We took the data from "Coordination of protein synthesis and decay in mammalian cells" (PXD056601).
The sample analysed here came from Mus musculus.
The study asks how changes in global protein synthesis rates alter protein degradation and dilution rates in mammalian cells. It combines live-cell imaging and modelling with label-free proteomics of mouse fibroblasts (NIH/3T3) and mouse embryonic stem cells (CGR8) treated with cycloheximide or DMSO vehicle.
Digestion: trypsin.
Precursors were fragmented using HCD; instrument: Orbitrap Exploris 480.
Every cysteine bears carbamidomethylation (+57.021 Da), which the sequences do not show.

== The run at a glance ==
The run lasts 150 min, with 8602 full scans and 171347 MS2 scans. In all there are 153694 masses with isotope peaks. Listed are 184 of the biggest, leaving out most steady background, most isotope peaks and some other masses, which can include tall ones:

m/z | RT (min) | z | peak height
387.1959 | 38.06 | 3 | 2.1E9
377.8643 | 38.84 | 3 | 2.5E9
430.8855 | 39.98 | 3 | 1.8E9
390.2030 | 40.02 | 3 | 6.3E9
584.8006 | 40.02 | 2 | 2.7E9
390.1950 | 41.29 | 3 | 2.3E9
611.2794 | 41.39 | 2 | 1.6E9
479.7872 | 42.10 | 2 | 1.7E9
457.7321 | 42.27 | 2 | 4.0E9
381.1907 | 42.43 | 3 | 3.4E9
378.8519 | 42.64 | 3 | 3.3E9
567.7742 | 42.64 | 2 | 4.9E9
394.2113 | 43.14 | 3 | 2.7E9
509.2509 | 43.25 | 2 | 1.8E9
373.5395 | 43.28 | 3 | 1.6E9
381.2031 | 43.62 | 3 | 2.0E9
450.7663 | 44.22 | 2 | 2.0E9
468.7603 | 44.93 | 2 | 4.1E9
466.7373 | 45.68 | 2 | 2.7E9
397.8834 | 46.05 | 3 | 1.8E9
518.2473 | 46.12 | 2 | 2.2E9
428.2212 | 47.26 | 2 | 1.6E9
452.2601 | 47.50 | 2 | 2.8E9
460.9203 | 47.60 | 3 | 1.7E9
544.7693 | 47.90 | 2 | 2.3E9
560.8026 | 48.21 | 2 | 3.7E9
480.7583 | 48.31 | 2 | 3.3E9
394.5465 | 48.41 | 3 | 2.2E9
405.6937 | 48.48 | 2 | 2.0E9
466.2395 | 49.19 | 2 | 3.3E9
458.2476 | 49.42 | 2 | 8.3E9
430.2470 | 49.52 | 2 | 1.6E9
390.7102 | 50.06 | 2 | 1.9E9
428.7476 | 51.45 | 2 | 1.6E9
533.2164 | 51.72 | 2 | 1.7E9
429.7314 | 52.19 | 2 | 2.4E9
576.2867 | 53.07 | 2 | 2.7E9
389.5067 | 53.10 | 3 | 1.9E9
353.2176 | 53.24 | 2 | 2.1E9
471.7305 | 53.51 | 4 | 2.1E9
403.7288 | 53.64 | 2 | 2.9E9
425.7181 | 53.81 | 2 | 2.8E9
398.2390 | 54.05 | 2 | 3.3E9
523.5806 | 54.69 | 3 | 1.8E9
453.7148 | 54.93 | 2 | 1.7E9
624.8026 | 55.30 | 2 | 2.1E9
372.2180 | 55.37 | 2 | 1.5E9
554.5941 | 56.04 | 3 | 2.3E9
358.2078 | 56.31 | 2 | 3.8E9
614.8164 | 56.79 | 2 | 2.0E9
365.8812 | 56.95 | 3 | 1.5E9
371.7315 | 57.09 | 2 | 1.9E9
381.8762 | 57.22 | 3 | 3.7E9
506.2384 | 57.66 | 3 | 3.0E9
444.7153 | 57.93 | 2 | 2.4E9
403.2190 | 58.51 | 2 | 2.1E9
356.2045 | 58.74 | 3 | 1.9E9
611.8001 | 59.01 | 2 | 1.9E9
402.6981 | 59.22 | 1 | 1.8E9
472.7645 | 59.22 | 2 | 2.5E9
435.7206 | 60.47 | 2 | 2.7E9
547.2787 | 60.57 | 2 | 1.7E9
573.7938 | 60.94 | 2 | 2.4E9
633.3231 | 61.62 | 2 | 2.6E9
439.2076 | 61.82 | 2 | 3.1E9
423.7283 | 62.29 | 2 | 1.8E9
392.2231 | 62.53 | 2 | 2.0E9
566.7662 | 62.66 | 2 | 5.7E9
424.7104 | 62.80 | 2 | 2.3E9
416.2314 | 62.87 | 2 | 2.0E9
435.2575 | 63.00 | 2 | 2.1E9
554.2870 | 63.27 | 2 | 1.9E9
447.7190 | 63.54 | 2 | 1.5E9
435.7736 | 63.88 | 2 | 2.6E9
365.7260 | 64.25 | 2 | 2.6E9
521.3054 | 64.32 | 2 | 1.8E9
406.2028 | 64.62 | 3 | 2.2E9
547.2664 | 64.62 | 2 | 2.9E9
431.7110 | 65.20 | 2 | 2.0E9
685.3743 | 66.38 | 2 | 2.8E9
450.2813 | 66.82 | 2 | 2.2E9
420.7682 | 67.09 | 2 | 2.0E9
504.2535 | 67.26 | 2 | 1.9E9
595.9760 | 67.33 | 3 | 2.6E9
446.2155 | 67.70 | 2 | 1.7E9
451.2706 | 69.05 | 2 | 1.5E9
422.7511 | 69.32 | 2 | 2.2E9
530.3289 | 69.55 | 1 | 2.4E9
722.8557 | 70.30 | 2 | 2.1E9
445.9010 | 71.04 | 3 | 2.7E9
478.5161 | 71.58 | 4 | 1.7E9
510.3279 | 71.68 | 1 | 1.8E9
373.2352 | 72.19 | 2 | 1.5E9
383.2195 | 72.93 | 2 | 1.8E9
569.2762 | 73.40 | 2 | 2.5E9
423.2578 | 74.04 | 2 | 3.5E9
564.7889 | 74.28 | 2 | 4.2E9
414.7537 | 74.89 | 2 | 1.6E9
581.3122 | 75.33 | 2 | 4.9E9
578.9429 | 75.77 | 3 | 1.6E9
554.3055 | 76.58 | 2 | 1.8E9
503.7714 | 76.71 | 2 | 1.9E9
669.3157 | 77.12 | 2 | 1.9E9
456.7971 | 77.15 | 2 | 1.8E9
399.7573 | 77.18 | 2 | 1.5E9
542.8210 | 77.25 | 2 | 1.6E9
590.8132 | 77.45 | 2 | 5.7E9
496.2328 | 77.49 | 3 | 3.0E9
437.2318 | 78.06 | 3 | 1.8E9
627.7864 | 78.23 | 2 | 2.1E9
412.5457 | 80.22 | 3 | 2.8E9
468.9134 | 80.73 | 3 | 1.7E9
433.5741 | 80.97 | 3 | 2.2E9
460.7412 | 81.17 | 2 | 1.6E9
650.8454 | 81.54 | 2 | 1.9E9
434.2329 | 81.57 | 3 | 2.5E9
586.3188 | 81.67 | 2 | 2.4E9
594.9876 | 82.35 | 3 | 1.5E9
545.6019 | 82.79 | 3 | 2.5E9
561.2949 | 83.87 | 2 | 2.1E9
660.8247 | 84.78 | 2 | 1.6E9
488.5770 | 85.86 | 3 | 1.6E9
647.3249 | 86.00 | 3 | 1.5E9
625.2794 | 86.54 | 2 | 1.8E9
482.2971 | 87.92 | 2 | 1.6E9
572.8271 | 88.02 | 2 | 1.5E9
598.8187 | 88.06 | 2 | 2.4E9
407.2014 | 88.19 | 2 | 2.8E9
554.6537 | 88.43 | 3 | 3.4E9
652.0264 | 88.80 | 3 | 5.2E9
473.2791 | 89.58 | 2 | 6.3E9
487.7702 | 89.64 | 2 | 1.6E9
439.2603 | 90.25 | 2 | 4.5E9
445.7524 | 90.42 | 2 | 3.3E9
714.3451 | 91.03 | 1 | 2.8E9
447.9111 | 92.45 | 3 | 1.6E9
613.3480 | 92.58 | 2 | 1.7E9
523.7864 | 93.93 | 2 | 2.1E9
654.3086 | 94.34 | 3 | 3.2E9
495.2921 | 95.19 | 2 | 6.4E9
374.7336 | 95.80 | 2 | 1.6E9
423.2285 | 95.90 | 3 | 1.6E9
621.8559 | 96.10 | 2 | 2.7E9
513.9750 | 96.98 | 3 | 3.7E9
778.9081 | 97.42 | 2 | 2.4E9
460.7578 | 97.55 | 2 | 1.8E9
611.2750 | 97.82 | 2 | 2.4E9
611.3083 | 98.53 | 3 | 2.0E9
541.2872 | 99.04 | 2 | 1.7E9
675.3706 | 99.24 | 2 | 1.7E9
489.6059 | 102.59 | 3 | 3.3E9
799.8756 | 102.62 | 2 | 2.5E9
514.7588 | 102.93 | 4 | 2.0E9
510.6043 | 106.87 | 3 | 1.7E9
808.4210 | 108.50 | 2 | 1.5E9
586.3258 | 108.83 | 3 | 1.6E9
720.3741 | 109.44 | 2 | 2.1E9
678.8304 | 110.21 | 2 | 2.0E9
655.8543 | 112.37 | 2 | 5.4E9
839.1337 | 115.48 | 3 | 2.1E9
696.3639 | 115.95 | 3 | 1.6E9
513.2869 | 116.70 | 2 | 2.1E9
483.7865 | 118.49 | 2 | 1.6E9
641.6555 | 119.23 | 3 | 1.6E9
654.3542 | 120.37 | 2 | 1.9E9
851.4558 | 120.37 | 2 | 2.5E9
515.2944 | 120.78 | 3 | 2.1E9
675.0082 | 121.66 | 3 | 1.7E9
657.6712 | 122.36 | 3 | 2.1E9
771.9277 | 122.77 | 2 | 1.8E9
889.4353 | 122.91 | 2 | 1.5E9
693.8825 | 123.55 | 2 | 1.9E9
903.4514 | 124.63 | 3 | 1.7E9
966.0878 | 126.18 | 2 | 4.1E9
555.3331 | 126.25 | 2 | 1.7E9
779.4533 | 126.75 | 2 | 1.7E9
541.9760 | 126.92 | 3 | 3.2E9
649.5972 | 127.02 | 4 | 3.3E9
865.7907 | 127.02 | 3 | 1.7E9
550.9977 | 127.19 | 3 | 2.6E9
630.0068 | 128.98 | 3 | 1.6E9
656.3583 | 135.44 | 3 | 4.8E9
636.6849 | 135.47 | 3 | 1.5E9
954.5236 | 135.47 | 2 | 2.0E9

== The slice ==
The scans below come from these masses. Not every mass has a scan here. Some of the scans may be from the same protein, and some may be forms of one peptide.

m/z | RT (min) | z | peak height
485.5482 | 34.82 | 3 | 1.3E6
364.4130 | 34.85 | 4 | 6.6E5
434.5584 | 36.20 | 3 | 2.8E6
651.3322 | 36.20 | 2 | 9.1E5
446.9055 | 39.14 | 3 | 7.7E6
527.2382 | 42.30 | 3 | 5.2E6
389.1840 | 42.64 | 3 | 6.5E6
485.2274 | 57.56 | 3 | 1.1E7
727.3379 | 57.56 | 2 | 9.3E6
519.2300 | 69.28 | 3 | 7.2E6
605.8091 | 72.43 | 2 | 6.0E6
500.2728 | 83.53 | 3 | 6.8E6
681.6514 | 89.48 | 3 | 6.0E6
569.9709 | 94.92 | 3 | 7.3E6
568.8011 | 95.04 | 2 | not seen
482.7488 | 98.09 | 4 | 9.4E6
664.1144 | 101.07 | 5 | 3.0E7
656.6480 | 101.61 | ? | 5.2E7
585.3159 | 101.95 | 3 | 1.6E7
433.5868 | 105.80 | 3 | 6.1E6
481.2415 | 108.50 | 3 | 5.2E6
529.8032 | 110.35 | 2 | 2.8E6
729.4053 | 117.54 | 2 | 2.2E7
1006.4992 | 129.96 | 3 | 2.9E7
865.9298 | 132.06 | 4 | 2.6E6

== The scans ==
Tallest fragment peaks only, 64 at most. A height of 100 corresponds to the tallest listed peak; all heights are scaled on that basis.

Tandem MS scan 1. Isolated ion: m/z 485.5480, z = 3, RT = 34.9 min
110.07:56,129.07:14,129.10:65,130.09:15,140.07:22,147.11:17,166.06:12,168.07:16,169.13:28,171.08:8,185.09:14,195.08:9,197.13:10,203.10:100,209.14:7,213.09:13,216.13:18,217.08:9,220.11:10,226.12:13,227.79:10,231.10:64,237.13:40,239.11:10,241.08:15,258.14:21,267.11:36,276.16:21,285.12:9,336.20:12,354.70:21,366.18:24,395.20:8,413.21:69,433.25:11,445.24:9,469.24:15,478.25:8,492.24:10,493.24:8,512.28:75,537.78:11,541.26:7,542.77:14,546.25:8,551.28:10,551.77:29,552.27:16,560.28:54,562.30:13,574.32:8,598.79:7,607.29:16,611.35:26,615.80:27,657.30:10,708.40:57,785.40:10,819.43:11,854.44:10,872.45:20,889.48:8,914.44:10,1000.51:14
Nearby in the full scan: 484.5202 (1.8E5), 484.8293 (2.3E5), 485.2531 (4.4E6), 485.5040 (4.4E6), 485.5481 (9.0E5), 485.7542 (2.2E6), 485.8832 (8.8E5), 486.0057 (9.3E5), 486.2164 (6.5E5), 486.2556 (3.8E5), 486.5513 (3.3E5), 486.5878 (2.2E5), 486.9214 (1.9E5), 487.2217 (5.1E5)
Annotation:
* 110.07 = imm. H
* 129.10 = y1-H2O
* 130.09 = y1-NH3
* 147.11 = y1
* 231.10 = a2
* 241.08 = b2-H2O
* 469.24 = y8²⁺
* 541.26 = y10²⁺
* 598.79 = y11²⁺
Ranked matches:
#1 EEDGSTCLHHAAK	90%
Likely interfering peptide: TESKKPQSSEQPVVHEK, 4+, precursor 485.25. Ions: y2 276.16, y3 413.21, y4 512.28, b5 574.32, y5 611.35, y6 708.40

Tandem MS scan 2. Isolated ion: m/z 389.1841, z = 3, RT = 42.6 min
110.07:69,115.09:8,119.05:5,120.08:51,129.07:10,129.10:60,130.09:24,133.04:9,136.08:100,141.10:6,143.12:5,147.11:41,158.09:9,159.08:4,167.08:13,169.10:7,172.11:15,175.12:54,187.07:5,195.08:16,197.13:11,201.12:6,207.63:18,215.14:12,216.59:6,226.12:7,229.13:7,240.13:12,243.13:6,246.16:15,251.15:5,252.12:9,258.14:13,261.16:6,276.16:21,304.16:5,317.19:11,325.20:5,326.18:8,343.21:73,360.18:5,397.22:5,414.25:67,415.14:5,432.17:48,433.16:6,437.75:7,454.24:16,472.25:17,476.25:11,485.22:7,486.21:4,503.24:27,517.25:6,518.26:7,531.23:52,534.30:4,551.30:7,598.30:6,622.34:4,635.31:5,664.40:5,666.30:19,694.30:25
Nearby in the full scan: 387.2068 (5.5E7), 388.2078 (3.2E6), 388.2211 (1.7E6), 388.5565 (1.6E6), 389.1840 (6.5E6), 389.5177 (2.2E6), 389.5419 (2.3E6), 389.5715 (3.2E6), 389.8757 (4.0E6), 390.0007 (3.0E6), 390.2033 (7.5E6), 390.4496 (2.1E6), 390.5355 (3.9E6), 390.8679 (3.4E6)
Annotation:
* 133.04 = a1
* 136.08 = imm. Y
* 141.10 = int. PA-CO
* 158.09 = y1-NH3
* 159.08 = b2²⁺
* 169.10 = int. PA
* 172.11 = y3²⁺
* 175.12 = y1
* 216.59 = b3²⁺
* 229.13 = y2-NH3
* 246.16 = y2
* 325.20 = y3-H2O
* 326.18 = y3-NH3
* 343.21 = y3
* 415.14 = b3-NH3
* 432.17 = b3
* 454.24 = y4-H2O
* 472.25 = y4
* 503.24 = a4
* 531.23 = b4
* 635.31 = y5
* 666.30 = a5
* 694.30 = b5
Ranked matches:
#1 CRDVYEPAR	99%

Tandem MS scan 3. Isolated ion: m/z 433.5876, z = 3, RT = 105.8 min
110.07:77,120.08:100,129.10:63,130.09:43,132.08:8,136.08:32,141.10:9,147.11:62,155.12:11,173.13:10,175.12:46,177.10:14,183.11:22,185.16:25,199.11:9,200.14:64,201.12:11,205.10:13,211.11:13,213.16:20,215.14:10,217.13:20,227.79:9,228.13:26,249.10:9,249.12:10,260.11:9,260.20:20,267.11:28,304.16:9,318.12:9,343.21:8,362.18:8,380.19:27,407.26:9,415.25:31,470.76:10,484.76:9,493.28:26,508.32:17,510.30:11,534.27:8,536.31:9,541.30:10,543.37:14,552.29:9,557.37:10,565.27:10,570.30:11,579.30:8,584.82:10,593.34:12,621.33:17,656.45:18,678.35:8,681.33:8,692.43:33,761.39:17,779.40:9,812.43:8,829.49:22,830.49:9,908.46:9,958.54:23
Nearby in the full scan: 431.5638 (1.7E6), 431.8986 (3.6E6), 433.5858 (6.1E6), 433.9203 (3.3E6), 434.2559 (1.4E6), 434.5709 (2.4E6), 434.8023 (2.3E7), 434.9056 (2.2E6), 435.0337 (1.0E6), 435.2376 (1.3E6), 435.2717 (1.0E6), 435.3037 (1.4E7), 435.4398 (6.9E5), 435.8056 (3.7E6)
Annotation:
* 110.07 = imm. H
* 120.08 = imm. F
* 129.10 = y1-H2O
* 130.09 = y1-NH3
* 147.11 = y1
* 200.14 = a2
* 211.11 = b2-NH3
* 215.14 = int. LT
* 228.13 = b2
* 249.10 = int. EH-H2O
* 249.12 = int. TF
* 260.20 = y2
* 267.11 = int. EH
* 304.16 = b5²⁺
* 362.18 = int. IEH-H2O
* 380.19 = int. IEH
* 407.26 = y3
* 415.25 = y7²⁺
* 470.76 = y8-H2O²⁺
* 508.32 = y4
* 536.31 = y9²⁺
* 584.82 = y10-NH3²⁺
* 593.34 = y10²⁺
* 678.35 = b6
* 692.43 = y6
* 829.49 = y7
* 958.54 = y8
Ranked matches:
#1 INIEHALTFLK	99%

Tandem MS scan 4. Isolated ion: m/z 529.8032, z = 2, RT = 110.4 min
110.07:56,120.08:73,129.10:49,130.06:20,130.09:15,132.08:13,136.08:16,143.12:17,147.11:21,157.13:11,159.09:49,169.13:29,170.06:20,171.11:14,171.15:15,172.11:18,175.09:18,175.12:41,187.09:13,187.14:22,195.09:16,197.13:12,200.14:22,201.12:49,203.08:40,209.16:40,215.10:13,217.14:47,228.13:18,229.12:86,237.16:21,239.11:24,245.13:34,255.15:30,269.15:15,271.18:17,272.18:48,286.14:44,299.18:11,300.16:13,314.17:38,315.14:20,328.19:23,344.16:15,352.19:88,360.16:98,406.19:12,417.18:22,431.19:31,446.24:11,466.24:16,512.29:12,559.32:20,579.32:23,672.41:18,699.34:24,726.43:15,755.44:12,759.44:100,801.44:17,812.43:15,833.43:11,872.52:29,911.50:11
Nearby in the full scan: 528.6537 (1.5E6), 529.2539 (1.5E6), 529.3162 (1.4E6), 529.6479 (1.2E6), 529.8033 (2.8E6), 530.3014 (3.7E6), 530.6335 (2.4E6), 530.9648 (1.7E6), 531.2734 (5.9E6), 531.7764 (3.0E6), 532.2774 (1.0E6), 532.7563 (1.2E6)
Annotation:
* 159.09 = imm. W
* 175.12 = y1
* 272.18 = a2
* 446.24 = y4
* 559.32 = y5
* 672.41 = y6
* 759.44 = y7
* 872.52 = y8
Ranked matches:
#1 WLSLLEAAR	99%

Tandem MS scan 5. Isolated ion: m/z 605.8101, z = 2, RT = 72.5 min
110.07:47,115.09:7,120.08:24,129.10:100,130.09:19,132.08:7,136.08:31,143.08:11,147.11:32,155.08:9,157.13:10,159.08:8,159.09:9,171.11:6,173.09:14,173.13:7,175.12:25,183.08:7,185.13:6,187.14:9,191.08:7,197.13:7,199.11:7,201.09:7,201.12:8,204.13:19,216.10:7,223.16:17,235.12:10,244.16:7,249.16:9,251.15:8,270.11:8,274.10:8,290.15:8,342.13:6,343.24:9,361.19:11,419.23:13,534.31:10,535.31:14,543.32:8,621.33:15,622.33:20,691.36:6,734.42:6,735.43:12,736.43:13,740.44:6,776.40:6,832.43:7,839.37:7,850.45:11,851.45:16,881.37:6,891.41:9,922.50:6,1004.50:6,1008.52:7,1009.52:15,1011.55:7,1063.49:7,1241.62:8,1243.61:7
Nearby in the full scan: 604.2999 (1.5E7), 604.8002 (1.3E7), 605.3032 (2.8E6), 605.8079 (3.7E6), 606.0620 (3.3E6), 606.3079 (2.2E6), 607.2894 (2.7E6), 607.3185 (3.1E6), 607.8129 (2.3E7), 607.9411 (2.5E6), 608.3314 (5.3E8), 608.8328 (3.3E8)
Annotation:
* 129.10 = y1-H2O
* 130.09 = y1-NH3
* 147.11 = y1
* 159.08 = b2
* 270.11 = b3-H2O
* 535.31 = y5
* 922.50 = y8
Ranked matches:
#1 ASECKVLSTSK selected as M+1	75%

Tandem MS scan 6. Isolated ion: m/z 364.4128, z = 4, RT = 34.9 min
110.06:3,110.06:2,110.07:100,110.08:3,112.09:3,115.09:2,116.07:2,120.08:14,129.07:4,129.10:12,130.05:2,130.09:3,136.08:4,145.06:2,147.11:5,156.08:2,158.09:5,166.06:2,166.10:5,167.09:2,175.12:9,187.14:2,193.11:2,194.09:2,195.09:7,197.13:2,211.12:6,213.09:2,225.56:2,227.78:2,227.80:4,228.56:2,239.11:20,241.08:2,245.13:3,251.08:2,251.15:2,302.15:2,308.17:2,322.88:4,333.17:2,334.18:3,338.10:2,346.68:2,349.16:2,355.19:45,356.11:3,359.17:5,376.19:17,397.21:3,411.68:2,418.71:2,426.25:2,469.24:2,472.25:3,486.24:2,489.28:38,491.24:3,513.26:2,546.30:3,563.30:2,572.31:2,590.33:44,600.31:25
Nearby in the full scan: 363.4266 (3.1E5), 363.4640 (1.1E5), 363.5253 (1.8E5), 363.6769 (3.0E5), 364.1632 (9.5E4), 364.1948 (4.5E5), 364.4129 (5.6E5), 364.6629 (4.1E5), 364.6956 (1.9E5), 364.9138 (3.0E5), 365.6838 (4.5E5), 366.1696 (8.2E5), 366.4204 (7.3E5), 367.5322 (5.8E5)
Annotation:
* 110.07 = imm. H
* 129.10 = y1-H2O
* 130.09 = y1-NH3
* 147.11 = y1
* 241.08 = b2-H2O
* 356.11 = b3-H2O
* 418.71 = y7²⁺
* 426.25 = y4
* 469.24 = y8²⁺
* 563.30 = y5
Ranked matches:
#1 EEDGSTCLHHAAK	90%

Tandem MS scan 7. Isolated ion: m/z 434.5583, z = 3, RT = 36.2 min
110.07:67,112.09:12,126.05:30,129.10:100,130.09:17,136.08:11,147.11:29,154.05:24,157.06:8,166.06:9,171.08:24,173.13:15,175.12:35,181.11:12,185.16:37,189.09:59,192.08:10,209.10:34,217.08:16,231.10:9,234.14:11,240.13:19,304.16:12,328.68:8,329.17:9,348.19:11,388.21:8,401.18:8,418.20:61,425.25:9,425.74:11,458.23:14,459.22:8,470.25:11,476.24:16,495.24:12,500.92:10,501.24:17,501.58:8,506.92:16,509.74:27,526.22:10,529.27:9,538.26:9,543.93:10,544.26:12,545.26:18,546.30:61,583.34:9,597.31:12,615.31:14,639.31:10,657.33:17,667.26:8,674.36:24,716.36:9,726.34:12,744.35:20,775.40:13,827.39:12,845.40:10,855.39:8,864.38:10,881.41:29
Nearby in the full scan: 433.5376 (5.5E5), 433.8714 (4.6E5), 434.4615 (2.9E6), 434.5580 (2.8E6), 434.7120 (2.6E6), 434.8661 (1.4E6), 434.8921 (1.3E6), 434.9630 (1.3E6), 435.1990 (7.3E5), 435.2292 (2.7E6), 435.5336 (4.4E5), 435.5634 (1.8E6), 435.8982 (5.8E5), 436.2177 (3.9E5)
Annotation:
* 110.07 = imm. H
* 129.10 = y1-H2O
* 130.09 = y1-NH3
* 136.08 = imm. Y
* 147.11 = y1
* 185.16 = a2
* 234.14 = y2
* 348.19 = y3
* 458.23 = y4-H2O
* 459.22 = y4-NH3
* 476.24 = y4
* 509.74 = y8²⁺
* 545.26 = y9²⁺
* 639.31 = y5
* 864.38 = y7-NH3
* 881.41 = y7
Ranked matches:
#1 VIAHNQYQNSK	99%
Likely interfering peptide: SEEERVTETQKNER, 4+, precursor 434.46. Ions: y1 175.12, b2 217.08, y2 304.16, y3 418.20, y4 546.30, y5 674.36, y6 775.40

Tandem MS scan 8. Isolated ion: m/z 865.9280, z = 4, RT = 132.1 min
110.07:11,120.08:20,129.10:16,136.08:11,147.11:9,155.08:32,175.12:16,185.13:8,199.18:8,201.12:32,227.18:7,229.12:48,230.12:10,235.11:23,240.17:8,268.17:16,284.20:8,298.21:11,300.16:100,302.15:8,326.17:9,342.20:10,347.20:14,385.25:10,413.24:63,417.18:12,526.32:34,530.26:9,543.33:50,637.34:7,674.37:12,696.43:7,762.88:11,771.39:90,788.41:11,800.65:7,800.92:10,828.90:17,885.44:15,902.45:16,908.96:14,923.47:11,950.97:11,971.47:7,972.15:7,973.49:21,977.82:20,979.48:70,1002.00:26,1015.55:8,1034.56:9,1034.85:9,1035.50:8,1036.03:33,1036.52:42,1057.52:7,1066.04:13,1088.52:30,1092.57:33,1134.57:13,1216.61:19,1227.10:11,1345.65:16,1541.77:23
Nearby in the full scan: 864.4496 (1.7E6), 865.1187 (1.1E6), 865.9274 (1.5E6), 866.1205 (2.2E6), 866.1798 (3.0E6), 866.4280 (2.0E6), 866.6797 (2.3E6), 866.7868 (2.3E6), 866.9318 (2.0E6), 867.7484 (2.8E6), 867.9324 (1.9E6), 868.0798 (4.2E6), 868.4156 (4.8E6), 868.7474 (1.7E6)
Annotation:
* 110.07 = imm. H
* 120.08 = imm. F
* 136.08 = imm. Y
* 175.12 = y1
* 235.11 = a2
* 347.20 = y3
* 417.18 = b4
* 530.26 = b5
* 800.92 = y14²⁺
* 908.96 = y16²⁺
* 923.47 = y24³⁺
* 977.82 = y25³⁺
* 1002.00 = y17²⁺
* 1057.52 = y18-NH3²⁺
* 1066.04 = y18²⁺
* 1134.57 = y19²⁺
* 1227.10 = y21²⁺
Ranked matches:
#1 DFPGIYTTINAHQWSETVQPIMEALRDATR	90%

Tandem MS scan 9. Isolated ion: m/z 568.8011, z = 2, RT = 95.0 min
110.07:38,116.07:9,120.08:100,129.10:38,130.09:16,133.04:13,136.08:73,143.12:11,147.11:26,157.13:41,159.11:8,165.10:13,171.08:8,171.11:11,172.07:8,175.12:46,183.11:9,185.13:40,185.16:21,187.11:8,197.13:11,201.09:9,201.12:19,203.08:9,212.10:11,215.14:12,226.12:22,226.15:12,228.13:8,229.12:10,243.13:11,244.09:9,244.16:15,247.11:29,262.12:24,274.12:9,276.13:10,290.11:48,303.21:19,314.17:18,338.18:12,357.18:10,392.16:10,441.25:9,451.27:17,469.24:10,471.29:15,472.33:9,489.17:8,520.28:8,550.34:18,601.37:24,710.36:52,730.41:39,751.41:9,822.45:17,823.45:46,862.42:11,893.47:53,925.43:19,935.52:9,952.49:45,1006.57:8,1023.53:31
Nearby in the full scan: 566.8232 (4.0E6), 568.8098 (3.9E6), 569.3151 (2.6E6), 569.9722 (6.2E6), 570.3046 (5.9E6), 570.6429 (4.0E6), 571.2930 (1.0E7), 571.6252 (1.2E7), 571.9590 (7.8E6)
Annotation:
* 136.08 = imm. Y
* 175.12 = y1
* 226.12 = b3-H2O
* 472.33 = y4
* 601.37 = y5
* 730.41 = y6
* 893.47 = y7
Ranked matches:
#1 GSVYEELLAR	99%

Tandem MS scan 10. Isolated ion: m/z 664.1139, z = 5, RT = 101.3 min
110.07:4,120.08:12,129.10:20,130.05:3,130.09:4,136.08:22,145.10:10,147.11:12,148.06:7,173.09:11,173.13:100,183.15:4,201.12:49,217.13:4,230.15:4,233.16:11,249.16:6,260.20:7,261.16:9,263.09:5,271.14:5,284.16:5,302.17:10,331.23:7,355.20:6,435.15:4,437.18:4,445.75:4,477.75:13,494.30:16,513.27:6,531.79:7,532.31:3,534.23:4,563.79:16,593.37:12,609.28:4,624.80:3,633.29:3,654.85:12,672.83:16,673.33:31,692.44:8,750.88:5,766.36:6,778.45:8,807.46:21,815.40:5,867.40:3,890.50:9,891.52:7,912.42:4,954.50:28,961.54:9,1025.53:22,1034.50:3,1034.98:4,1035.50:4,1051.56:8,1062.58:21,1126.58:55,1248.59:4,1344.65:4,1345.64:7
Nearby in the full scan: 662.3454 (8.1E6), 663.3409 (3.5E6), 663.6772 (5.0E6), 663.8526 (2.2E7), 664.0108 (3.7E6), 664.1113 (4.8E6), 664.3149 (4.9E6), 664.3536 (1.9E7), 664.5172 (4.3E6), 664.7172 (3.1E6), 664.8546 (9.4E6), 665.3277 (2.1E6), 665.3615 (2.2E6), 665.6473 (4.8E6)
Annotation:
* 110.07 = imm. H
* 120.08 = imm. F
* 130.09 = y1-NH3
* 147.11 = y1
* 477.75 = b8²⁺
* 513.27 = b9²⁺
* 563.79 = b10²⁺
* 954.50 = b8
* 1025.53 = b9
* 1126.58 = b10
Ranked matches:
#1 KNALQDHFATFLNEQCKN[+0.9840]FNDWFSNVK	25%
#2 KNALQDHFATFLNEQCKNFN[+0.9840]DWFSNVK	15%
#3 KNALQDHFATFLNEQCKNFNDWFSN[+0.9840]VK	10%

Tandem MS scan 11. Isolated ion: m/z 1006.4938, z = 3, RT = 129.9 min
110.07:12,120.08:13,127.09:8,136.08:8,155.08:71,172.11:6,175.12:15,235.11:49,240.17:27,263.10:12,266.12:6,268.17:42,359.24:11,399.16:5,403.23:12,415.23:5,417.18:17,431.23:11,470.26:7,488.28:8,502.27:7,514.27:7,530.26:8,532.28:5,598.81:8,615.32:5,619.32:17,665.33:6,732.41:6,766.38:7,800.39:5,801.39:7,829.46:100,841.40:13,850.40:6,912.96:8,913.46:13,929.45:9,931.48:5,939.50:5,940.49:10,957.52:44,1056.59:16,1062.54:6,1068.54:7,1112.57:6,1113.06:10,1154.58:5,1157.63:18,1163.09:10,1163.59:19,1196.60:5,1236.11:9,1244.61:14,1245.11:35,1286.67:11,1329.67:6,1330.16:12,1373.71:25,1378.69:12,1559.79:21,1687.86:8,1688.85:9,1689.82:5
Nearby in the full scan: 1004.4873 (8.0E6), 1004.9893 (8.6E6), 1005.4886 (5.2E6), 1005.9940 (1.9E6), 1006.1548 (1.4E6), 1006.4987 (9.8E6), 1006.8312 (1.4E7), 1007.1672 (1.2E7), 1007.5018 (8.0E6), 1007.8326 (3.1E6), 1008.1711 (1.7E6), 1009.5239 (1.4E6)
Against scan 8, the neutral mass is about 443.22 Da lighter. The peaks in common include scan 8's b4, b5 and y1. Shifted by that mass, divided by the ion's charge: that scan's y19²⁺ to 912.96 (y15²⁺ here).
Annotation:
* 110.07 = imm. H
* 120.08 = imm. F
* 127.09 = int. PG-CO
* 136.08 = imm. Y
* 155.08 = int. PG
* 175.12 = y1
* 235.11 = a2
* 263.10 = b2
* 266.12 = int. HQ
* 268.17 = int. PGI
* 359.24 = y3
* 399.16 = b4-H2O
* 415.23 = y7²⁺
* 417.18 = b4
* 431.23 = int. PGIY
* 470.26 = y8-H2O²⁺
* 488.28 = y4
* 502.27 = a5
* 530.26 = b5
* 532.28 = int. PGIYT
* 619.32 = y5
* 732.41 = y6
* 829.46 = y7
* 912.96 = y15²⁺
* 913.46 = y15²⁺+i
* 939.50 = y8-H2O
* 940.49 = y8-NH3
* 957.52 = y8
* 1056.59 = y9
* 1154.58 = y20-NH3²⁺
* 1157.63 = y10
* 1163.09 = y20²⁺
* 1163.59 = y20²⁺+i
* 1236.11 = y21-NH3²⁺
* 1244.61 = y21²⁺
* 1245.11 = y21²⁺+i
* 1286.67 = y11
* 1329.67 = y23²⁺
* 1330.16 = y23²⁺+i
* 1373.71 = y12
* 1559.79 = y13
Ranked matches:
#1 DFPGIYTTINAHQWSETVQPIMEALR	99%

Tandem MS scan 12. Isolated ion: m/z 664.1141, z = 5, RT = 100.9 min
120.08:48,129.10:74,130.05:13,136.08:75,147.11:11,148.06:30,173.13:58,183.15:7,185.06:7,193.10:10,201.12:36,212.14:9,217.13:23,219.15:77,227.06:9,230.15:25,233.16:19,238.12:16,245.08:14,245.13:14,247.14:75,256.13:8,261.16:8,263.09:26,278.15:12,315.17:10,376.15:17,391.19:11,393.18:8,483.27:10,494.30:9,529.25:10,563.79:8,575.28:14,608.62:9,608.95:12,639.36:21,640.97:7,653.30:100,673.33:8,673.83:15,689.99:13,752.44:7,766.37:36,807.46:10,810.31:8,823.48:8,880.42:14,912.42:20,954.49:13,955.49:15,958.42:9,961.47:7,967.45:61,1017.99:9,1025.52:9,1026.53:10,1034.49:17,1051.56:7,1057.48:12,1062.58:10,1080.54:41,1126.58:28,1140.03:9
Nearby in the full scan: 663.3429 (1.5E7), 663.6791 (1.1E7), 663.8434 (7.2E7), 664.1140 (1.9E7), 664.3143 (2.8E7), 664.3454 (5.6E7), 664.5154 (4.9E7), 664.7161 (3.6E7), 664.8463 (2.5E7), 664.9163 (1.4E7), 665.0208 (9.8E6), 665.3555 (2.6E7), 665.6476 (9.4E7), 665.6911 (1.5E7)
Annotation: none
Ranked matches: none found

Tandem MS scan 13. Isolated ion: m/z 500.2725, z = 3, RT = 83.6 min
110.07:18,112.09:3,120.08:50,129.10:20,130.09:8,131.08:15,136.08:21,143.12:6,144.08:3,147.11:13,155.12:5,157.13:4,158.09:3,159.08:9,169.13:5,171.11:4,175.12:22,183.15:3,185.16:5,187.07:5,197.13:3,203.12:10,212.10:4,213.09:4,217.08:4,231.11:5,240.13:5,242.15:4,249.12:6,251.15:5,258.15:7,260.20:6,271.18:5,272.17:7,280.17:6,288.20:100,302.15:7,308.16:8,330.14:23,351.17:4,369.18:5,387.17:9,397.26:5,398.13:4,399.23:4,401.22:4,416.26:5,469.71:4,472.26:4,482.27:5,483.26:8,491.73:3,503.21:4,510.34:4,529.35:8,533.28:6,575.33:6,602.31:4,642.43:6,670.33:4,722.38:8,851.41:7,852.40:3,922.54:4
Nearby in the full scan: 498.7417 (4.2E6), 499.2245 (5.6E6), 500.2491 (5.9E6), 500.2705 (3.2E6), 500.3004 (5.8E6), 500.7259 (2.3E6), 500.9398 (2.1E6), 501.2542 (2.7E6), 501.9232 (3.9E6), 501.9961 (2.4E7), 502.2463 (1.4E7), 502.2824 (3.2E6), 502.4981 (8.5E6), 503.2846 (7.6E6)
Annotation:
* 110.07 = imm. H
* 129.10 = y1-H2O
* 130.09 = y1-NH3
* 131.08 = a2
* 147.11 = y1
* 159.08 = b2
* 240.13 = b3-H2O
* 258.15 = b3
* 260.20 = y2
* 397.26 = y3
* 510.34 = y4
* 922.54 = y8
Ranked matches:
#1 SAVMSTGNQLLHLK	99%

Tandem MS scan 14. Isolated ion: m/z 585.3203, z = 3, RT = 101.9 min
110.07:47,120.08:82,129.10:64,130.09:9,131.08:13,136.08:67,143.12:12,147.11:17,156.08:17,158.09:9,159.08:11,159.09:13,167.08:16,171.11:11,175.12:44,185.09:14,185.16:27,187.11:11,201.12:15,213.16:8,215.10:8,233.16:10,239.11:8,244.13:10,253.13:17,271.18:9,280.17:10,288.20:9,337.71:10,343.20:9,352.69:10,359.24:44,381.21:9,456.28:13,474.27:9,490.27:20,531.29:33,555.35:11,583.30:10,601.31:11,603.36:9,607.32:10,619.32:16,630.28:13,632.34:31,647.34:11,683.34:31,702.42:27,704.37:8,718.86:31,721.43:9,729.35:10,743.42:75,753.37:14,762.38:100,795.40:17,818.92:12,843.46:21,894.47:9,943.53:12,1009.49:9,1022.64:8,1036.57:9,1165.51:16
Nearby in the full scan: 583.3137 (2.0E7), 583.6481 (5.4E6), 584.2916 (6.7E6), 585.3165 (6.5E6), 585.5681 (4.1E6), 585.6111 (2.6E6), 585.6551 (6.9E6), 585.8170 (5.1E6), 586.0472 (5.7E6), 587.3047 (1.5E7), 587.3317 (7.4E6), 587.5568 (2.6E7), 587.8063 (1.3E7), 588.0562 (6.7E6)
Annotation:
* 110.07 = imm. H
* 120.08 = imm. F
* 129.10 = y1-H2O
* 130.09 = y1-NH3
* 147.11 = y1
* 239.11 = b2
* 601.31 = b6-H2O
* 619.32 = b6
* 721.43 = y6
* 1036.57 = y9
Ranked matches:
#1 HTPPSVVSDLFADIKK	90%

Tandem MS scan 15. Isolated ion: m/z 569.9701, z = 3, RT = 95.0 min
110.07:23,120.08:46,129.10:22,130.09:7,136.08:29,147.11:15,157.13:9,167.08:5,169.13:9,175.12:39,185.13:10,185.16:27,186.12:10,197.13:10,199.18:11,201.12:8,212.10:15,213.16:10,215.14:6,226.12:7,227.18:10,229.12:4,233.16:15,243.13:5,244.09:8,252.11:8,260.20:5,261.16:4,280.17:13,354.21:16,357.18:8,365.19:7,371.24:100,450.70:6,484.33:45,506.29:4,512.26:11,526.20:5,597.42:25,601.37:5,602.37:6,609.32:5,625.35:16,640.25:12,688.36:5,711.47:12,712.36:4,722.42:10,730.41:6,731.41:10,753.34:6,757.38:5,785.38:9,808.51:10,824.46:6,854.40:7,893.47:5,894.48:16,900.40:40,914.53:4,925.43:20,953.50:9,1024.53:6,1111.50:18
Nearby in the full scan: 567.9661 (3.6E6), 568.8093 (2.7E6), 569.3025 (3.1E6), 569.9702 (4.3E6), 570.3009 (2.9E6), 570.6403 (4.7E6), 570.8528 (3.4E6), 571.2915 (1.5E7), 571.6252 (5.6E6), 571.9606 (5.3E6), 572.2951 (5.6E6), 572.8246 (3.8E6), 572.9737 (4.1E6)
Annotation:
* 110.07 = imm. H
* 120.08 = imm. F
* 169.13 = int. PV-CO
* 175.12 = y1
* 186.12 = y3²⁺
* 197.13 = int. PV
* 199.18 = int. II-CO
* 212.10 = int. PN
* 227.18 = int. II
* 233.16 = a2
* 252.11 = int. NH
* 261.16 = b2
* 354.21 = y3-NH3
* 365.19 = int. INH
* 371.24 = y3
* 450.70 = b7²⁺
* 484.33 = y4
* 512.26 = b4
* 625.35 = b5
* 757.38 = a6
* 785.38 = b6
* 808.51 = y7
* 900.40 = b7
* 1111.50 = b9
Ranked matches:
#1 FINHLCDPNIIPVR	99%

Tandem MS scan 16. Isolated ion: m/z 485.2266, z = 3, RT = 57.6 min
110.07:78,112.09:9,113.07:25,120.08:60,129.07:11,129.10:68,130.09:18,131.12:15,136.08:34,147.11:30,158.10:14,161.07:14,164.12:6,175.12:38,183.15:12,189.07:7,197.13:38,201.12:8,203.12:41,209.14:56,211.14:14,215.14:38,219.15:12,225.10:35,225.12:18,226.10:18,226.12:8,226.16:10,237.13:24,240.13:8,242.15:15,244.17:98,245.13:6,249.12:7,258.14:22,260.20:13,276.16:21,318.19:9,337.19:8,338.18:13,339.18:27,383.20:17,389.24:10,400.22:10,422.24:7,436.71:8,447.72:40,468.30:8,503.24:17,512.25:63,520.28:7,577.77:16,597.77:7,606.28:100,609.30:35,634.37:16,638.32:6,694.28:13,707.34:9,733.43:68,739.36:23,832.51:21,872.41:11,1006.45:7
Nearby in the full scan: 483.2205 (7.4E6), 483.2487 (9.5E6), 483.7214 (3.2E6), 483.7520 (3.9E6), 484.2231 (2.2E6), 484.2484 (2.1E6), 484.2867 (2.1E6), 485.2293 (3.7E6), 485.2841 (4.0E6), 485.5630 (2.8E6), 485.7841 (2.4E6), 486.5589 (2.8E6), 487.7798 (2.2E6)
Annotation:
* 112.09 = imm. R-NH3
* 136.08 = imm. Y
* 175.12 = y1
* 215.14 = a2
* 225.12 = b2-H2O
* 383.20 = y6²⁺
* 447.72 = y7²⁺
* 503.24 = y8-H2O²⁺
* 512.25 = y4
* 577.77 = y9²⁺
* 606.28 = y10²⁺
* 609.30 = y5
* 1006.45 = y8-NH3
Ranked matches:
#1 ELGMEERPYSSR	99%

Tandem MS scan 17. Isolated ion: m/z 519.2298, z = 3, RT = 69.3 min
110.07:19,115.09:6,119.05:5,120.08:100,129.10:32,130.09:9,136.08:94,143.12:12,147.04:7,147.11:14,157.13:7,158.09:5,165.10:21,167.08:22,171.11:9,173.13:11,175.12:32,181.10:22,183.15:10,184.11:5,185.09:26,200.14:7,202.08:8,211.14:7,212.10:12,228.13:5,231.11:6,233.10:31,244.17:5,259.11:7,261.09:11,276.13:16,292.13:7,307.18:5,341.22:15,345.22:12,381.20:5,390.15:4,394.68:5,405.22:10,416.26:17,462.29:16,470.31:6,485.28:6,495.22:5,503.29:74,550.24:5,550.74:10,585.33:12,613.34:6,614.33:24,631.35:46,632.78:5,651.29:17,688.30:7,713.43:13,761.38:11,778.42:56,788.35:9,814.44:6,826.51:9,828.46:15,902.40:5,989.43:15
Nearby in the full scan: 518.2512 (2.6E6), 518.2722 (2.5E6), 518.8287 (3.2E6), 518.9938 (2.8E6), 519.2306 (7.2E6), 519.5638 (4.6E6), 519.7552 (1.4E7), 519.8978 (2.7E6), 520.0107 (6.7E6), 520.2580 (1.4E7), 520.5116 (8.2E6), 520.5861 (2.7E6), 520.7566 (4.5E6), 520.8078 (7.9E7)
Annotation:
* 110.07 = imm. H
* 120.08 = imm. F
* 136.08 = imm. Y
* 158.09 = y1-NH3
* 175.12 = y1
* 292.13 = b2
* 394.68 = y6²⁺
* 405.22 = y3
* 495.22 = y8²⁺
* 550.74 = y9-NH3²⁺
* 632.78 = y10²⁺
* 651.29 = y5
* 688.30 = y11-NH3²⁺
* 788.35 = y6
* 902.40 = y7
* 989.43 = y8
Ranked matches:
#1 YQFQSNHMDMVR	99%
Likely interfering peptide: EMFQSAGIR, 2+, precursor 519.76. Ions: b2 261.09, y3 345.22, y4 416.26, y5 503.29, y6 631.35, y7 778.42

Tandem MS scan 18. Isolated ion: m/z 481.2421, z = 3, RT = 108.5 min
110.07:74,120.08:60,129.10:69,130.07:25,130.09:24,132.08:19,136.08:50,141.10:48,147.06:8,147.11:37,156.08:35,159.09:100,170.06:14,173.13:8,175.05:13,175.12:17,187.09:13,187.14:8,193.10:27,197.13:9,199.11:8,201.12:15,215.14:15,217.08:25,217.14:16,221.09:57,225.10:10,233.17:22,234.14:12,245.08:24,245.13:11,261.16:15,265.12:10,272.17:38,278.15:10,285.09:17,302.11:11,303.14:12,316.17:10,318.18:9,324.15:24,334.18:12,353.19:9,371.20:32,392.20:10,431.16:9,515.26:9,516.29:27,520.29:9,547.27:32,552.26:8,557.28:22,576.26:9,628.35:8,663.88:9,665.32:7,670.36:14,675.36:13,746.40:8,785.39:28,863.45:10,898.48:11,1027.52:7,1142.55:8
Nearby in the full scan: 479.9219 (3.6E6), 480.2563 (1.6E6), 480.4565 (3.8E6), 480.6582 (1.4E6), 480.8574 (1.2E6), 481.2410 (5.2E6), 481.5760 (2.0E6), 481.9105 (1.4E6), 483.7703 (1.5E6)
Annotation:
* 110.07 = imm. H
* 129.10 = y1-H2O
* 130.09 = y1-NH3
* 147.11 = y1
* 159.09 = imm. W
* 234.14 = y2
* 272.17 = a2
* 353.19 = y3-H2O
* 371.20 = y3
* 431.16 = int. WDE
* 552.26 = int. DLWH
* 557.28 = y4
* 670.36 = y5
* 785.39 = y6
* 898.48 = y7
* 1027.52 = y8
* 1142.55 = y9
Ranked matches:
#1 IWDELDLWHSK	98%

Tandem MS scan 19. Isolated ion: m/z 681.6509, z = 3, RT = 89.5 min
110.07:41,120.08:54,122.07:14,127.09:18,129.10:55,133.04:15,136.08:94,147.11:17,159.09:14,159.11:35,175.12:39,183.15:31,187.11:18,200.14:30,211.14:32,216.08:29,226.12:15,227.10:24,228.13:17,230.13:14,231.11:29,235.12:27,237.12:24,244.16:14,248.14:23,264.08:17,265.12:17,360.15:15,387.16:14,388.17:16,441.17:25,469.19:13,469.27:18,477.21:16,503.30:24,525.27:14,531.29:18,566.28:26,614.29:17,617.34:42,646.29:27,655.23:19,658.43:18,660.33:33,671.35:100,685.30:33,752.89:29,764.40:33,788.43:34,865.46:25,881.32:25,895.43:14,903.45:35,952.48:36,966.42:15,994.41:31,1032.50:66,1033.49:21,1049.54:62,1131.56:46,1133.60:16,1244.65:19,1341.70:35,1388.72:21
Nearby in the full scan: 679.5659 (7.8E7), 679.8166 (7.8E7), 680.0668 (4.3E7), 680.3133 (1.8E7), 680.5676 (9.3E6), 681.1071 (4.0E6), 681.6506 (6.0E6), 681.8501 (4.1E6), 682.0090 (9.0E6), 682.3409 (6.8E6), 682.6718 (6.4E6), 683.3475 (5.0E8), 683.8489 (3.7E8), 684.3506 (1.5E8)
Annotation:
* 110.07 = imm. H
* 120.08 = imm. F
* 133.04 = a1
* 175.12 = y1
* 264.08 = a2
* 441.17 = b7²⁺
* 503.30 = y4
* 525.27 = y9²⁺
* 617.34 = y5
* 655.23 = b5
* 671.35 = int. PHPEIP
* 764.40 = y6
* 865.46 = y7
* 881.32 = b7
* 952.48 = y8
* 966.42 = a8
* 994.41 = b8
* 1032.50 = y9-NH3
* 1049.54 = y9
* 1388.72 = y12
Ranked matches:
#1 CMEPHPEIPSTFNSLQR	99%

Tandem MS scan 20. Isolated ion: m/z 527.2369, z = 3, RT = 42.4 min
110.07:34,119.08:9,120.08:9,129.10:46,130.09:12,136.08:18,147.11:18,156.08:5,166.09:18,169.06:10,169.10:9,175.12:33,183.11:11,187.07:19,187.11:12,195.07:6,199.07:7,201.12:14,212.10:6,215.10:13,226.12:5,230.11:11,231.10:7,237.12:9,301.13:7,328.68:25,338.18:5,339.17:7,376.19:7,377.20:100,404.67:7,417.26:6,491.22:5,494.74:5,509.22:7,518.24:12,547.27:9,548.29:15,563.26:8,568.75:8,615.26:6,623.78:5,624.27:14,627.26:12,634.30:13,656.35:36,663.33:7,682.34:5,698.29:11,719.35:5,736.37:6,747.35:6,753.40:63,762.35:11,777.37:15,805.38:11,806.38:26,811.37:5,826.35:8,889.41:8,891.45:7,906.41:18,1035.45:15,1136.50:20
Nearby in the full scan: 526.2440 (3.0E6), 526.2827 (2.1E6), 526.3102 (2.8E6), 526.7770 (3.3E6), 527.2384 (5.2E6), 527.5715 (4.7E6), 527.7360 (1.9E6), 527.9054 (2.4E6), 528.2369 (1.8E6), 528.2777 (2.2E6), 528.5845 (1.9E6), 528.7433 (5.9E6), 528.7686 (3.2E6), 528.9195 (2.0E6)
Annotation:
* 175.12 = y1
* 187.11 = a2
* 215.10 = b2
* 417.26 = y3
* 509.22 = y8-H2O²⁺
* 548.29 = y4
* 568.75 = y9²⁺
* 623.78 = y10-H2O²⁺
* 624.27 = y10-NH3²⁺
* 663.33 = y5
* 777.37 = y6
* 906.41 = y7
* 1035.45 = y8
* 1136.50 = y9
Ranked matches:
#1 VDTQTEENDMNKR	99%

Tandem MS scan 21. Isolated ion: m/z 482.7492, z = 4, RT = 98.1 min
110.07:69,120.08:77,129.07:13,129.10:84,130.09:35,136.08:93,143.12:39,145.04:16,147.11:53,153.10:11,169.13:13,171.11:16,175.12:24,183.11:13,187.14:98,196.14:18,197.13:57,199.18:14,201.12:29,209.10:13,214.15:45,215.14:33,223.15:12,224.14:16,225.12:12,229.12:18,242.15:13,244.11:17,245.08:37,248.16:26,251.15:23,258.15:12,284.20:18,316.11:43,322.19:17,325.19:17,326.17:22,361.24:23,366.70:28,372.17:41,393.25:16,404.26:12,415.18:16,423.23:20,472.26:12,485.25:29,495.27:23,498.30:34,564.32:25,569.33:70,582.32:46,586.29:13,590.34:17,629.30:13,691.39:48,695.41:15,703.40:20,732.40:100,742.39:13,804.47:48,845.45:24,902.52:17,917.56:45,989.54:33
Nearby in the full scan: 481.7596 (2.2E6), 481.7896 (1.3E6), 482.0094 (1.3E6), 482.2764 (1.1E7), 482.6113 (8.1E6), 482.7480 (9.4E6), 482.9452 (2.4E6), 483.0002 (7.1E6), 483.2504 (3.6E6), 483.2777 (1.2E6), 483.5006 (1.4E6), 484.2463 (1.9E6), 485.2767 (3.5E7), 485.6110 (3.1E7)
Annotation:
* 110.07 = imm. H
* 129.10 = y1-H2O
* 130.09 = y1-NH3
* 136.08 = imm. Y
* 143.12 = a2
* 147.11 = y1
* 153.10 = b2-H2O
* 171.11 = b2
* 284.20 = b3
* 582.32 = b11²⁺
* 732.40 = b13²⁺
* 917.56 = b9
Ranked matches:
#1 VAIYKLTGAVM[+15.9949]HYGNM[+15.9949]K	90%

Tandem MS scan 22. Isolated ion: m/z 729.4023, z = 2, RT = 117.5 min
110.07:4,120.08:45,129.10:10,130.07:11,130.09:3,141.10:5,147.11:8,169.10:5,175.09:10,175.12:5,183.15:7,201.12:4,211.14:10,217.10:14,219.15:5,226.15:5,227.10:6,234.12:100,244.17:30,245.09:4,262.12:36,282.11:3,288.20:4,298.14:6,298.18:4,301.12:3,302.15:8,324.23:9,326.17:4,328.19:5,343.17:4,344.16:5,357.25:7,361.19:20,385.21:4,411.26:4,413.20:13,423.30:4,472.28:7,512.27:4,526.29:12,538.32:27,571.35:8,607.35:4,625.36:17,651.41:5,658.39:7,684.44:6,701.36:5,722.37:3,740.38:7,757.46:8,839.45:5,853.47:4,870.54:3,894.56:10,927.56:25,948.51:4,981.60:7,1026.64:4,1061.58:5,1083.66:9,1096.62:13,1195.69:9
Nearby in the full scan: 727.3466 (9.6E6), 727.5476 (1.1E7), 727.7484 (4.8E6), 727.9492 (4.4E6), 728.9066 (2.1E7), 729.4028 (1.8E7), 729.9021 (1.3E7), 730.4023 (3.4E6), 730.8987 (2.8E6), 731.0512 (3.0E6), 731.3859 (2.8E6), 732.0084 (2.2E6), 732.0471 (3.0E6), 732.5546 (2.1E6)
Annotation:
* 120.08 = imm. F
* 129.10 = y1-H2O
* 130.09 = y1-NH3
* 147.11 = y1
* 183.15 = int. PI-CO
* 211.14 = int. PI
* 226.15 = y2-H2O
* 234.12 = a2
* 244.17 = y2
* 245.09 = b2-NH3
* 262.12 = b2
* 298.18 = int. SPI
* 324.23 = int. PII
* 326.17 = int. DIP
* 328.19 = int. IVD
* 343.17 = b3-H2O
* 344.16 = b3-NH3
* 357.25 = y3
* 361.19 = b3
* 411.26 = int. SPII
* 413.20 = int. DSPI
* 423.30 = int. PIIV
* 472.28 = y4
* 538.32 = int. PIIVD
* 571.35 = y5
* 651.41 = int. PIIVDI
* 894.56 = y8
* 981.60 = y9
* 1096.62 = y10
* 1195.69 = y11
Ranked matches:
#1 NFVDSPIIVDIPK selected as M+1	90%

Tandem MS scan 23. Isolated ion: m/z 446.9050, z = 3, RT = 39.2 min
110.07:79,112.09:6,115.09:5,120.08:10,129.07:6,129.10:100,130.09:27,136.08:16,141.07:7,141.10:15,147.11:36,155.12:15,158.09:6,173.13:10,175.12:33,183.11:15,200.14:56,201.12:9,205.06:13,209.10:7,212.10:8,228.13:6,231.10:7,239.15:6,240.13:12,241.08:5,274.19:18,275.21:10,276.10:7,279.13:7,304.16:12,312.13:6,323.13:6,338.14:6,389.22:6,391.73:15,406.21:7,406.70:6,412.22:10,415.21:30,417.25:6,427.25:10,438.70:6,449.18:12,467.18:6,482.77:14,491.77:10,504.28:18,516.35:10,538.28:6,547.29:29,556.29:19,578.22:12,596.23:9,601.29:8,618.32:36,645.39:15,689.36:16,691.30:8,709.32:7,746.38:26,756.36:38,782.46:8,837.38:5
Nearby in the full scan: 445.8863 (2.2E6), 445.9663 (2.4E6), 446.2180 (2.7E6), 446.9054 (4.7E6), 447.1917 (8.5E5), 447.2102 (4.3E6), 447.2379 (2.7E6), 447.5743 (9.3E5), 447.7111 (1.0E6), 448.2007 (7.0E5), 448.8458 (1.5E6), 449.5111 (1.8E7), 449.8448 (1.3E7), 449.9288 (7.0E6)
Annotation:
* 110.07 = imm. H
* 129.10 = y1-H2O
* 130.09 = y1-NH3
* 147.11 = y1
* 200.14 = a2
* 228.13 = b2
* 275.21 = y2
* 338.14 = int. EAH
* 391.73 = y6²⁺
* 427.25 = y7²⁺
* 482.77 = y8-H2O²⁺
* 491.77 = y8²⁺
* 516.35 = y4
* 547.29 = y9-H2O²⁺
* 556.29 = y9²⁺
* 645.39 = y5
* 782.46 = y6
Ranked matches:
#1 NIEEAHEIQKK	99%
Likely interfering peptide: M[+15.9949]GANSLER, 2+, precursor 447.21. Ions: y1 175.12, b2 205.06, b3 276.10, y2 304.16, y4 504.28, y5 618.32, y6 689.36, y7 746.38

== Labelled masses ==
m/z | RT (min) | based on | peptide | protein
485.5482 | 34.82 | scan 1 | EEDGSTCLHHAAK | Ehmt2
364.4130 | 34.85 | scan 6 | EEDGSTCLHHAAK | Ehmt2
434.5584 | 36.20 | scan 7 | VIAHNQYQNSK | Mthfsl
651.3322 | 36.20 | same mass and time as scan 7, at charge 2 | VIAHNQYQNSK | Mthfsl
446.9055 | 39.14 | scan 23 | NIEEAHEIQKK | Syne2
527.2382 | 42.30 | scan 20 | VDTQTEENDMNKR | Mical2 (or a close relative)
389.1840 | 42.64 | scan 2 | CRDVYEPAR | Adprs
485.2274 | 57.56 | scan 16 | ELGMEERPYSSR | Adprs
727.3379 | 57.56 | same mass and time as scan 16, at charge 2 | ELGMEERPYSSR | Adprs
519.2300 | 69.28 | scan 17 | YQFQSNHMDMVR | Mthfsl
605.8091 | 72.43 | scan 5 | ASECKVLSTSK selected as M+1 (uncertain) | -
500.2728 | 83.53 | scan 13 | SAVMSTGNQLLHLK | Syne2
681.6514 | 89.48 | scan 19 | CMEPHPEIPSTFNSLQR | Adprs
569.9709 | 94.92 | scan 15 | FINHLCDPNIIPVR | Ehmt2
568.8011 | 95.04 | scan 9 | GSVYEELLAR | Syne2
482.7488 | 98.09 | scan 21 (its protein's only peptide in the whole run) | VAIYKLTGAVM[+15.9949]HYGNM[+15.9949]K | Myh4 (rests on one peptide)
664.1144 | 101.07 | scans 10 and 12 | KNALQDHFATFLNEQCKN[+0.9840]FNDWFSNVK (only a guess) | Syne2, if the peptide is right
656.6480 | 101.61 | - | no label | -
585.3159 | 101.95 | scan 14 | HTPPSVVSDLFADIKK | Syne2
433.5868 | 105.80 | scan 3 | INIEHALTFLK | Syne2
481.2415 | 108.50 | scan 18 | IWDELDLWHSK | Syne2
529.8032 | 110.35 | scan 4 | WLSLLEAAR | Syne2
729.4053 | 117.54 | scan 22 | NFVDSPIIVDIPK selected as M+1 | -
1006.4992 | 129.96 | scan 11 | DFPGIYTTINAHQWSETVQPIMEALR | Cops8
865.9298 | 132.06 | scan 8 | DFPGIYTTINAHQWSETVQPIMEALRDATR | Cops8

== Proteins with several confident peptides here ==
- Scans 1, 6 and 15: 2 peptides of Histone-lysine N-methyltransferase EHMT2 (Ehmt2, Q9Z148). These scans cover residues 801-813 and 1163-1176 of its 1263 residues.
- Scans 2, 16 and 19: 3 peptides of ADP-ribosylhydrolase ARH3 (Adprs, Q8CG72). These scans cover residues 138-146, 240-251 and 293-309 of its 370 residues.
- Scans 3, 4, 9, 13, 14, 18 and 23: 7 peptides of Nesprin-2 (Syne2, Q6ZWQ0). These scans cover residues 48-63, 92-102, 773-782, 3441-3449, 3702-3723 and 4992-5005 of its 6874 residues. Scan 10 may belong here too.
- Scans 7 and 17: 2 peptides of 5-formyltetrahydrofolate cyclo-ligase (Mthfsl, L7N466). These scans cover residues 40-50 and 83-94 of its 203 residues.
- Scans 8 and 11: 2 peptides of COP9 signalosome complex subunit 8 (Cops8, Q8VBV7). These scans cover residues 85-114 of its 209 residues.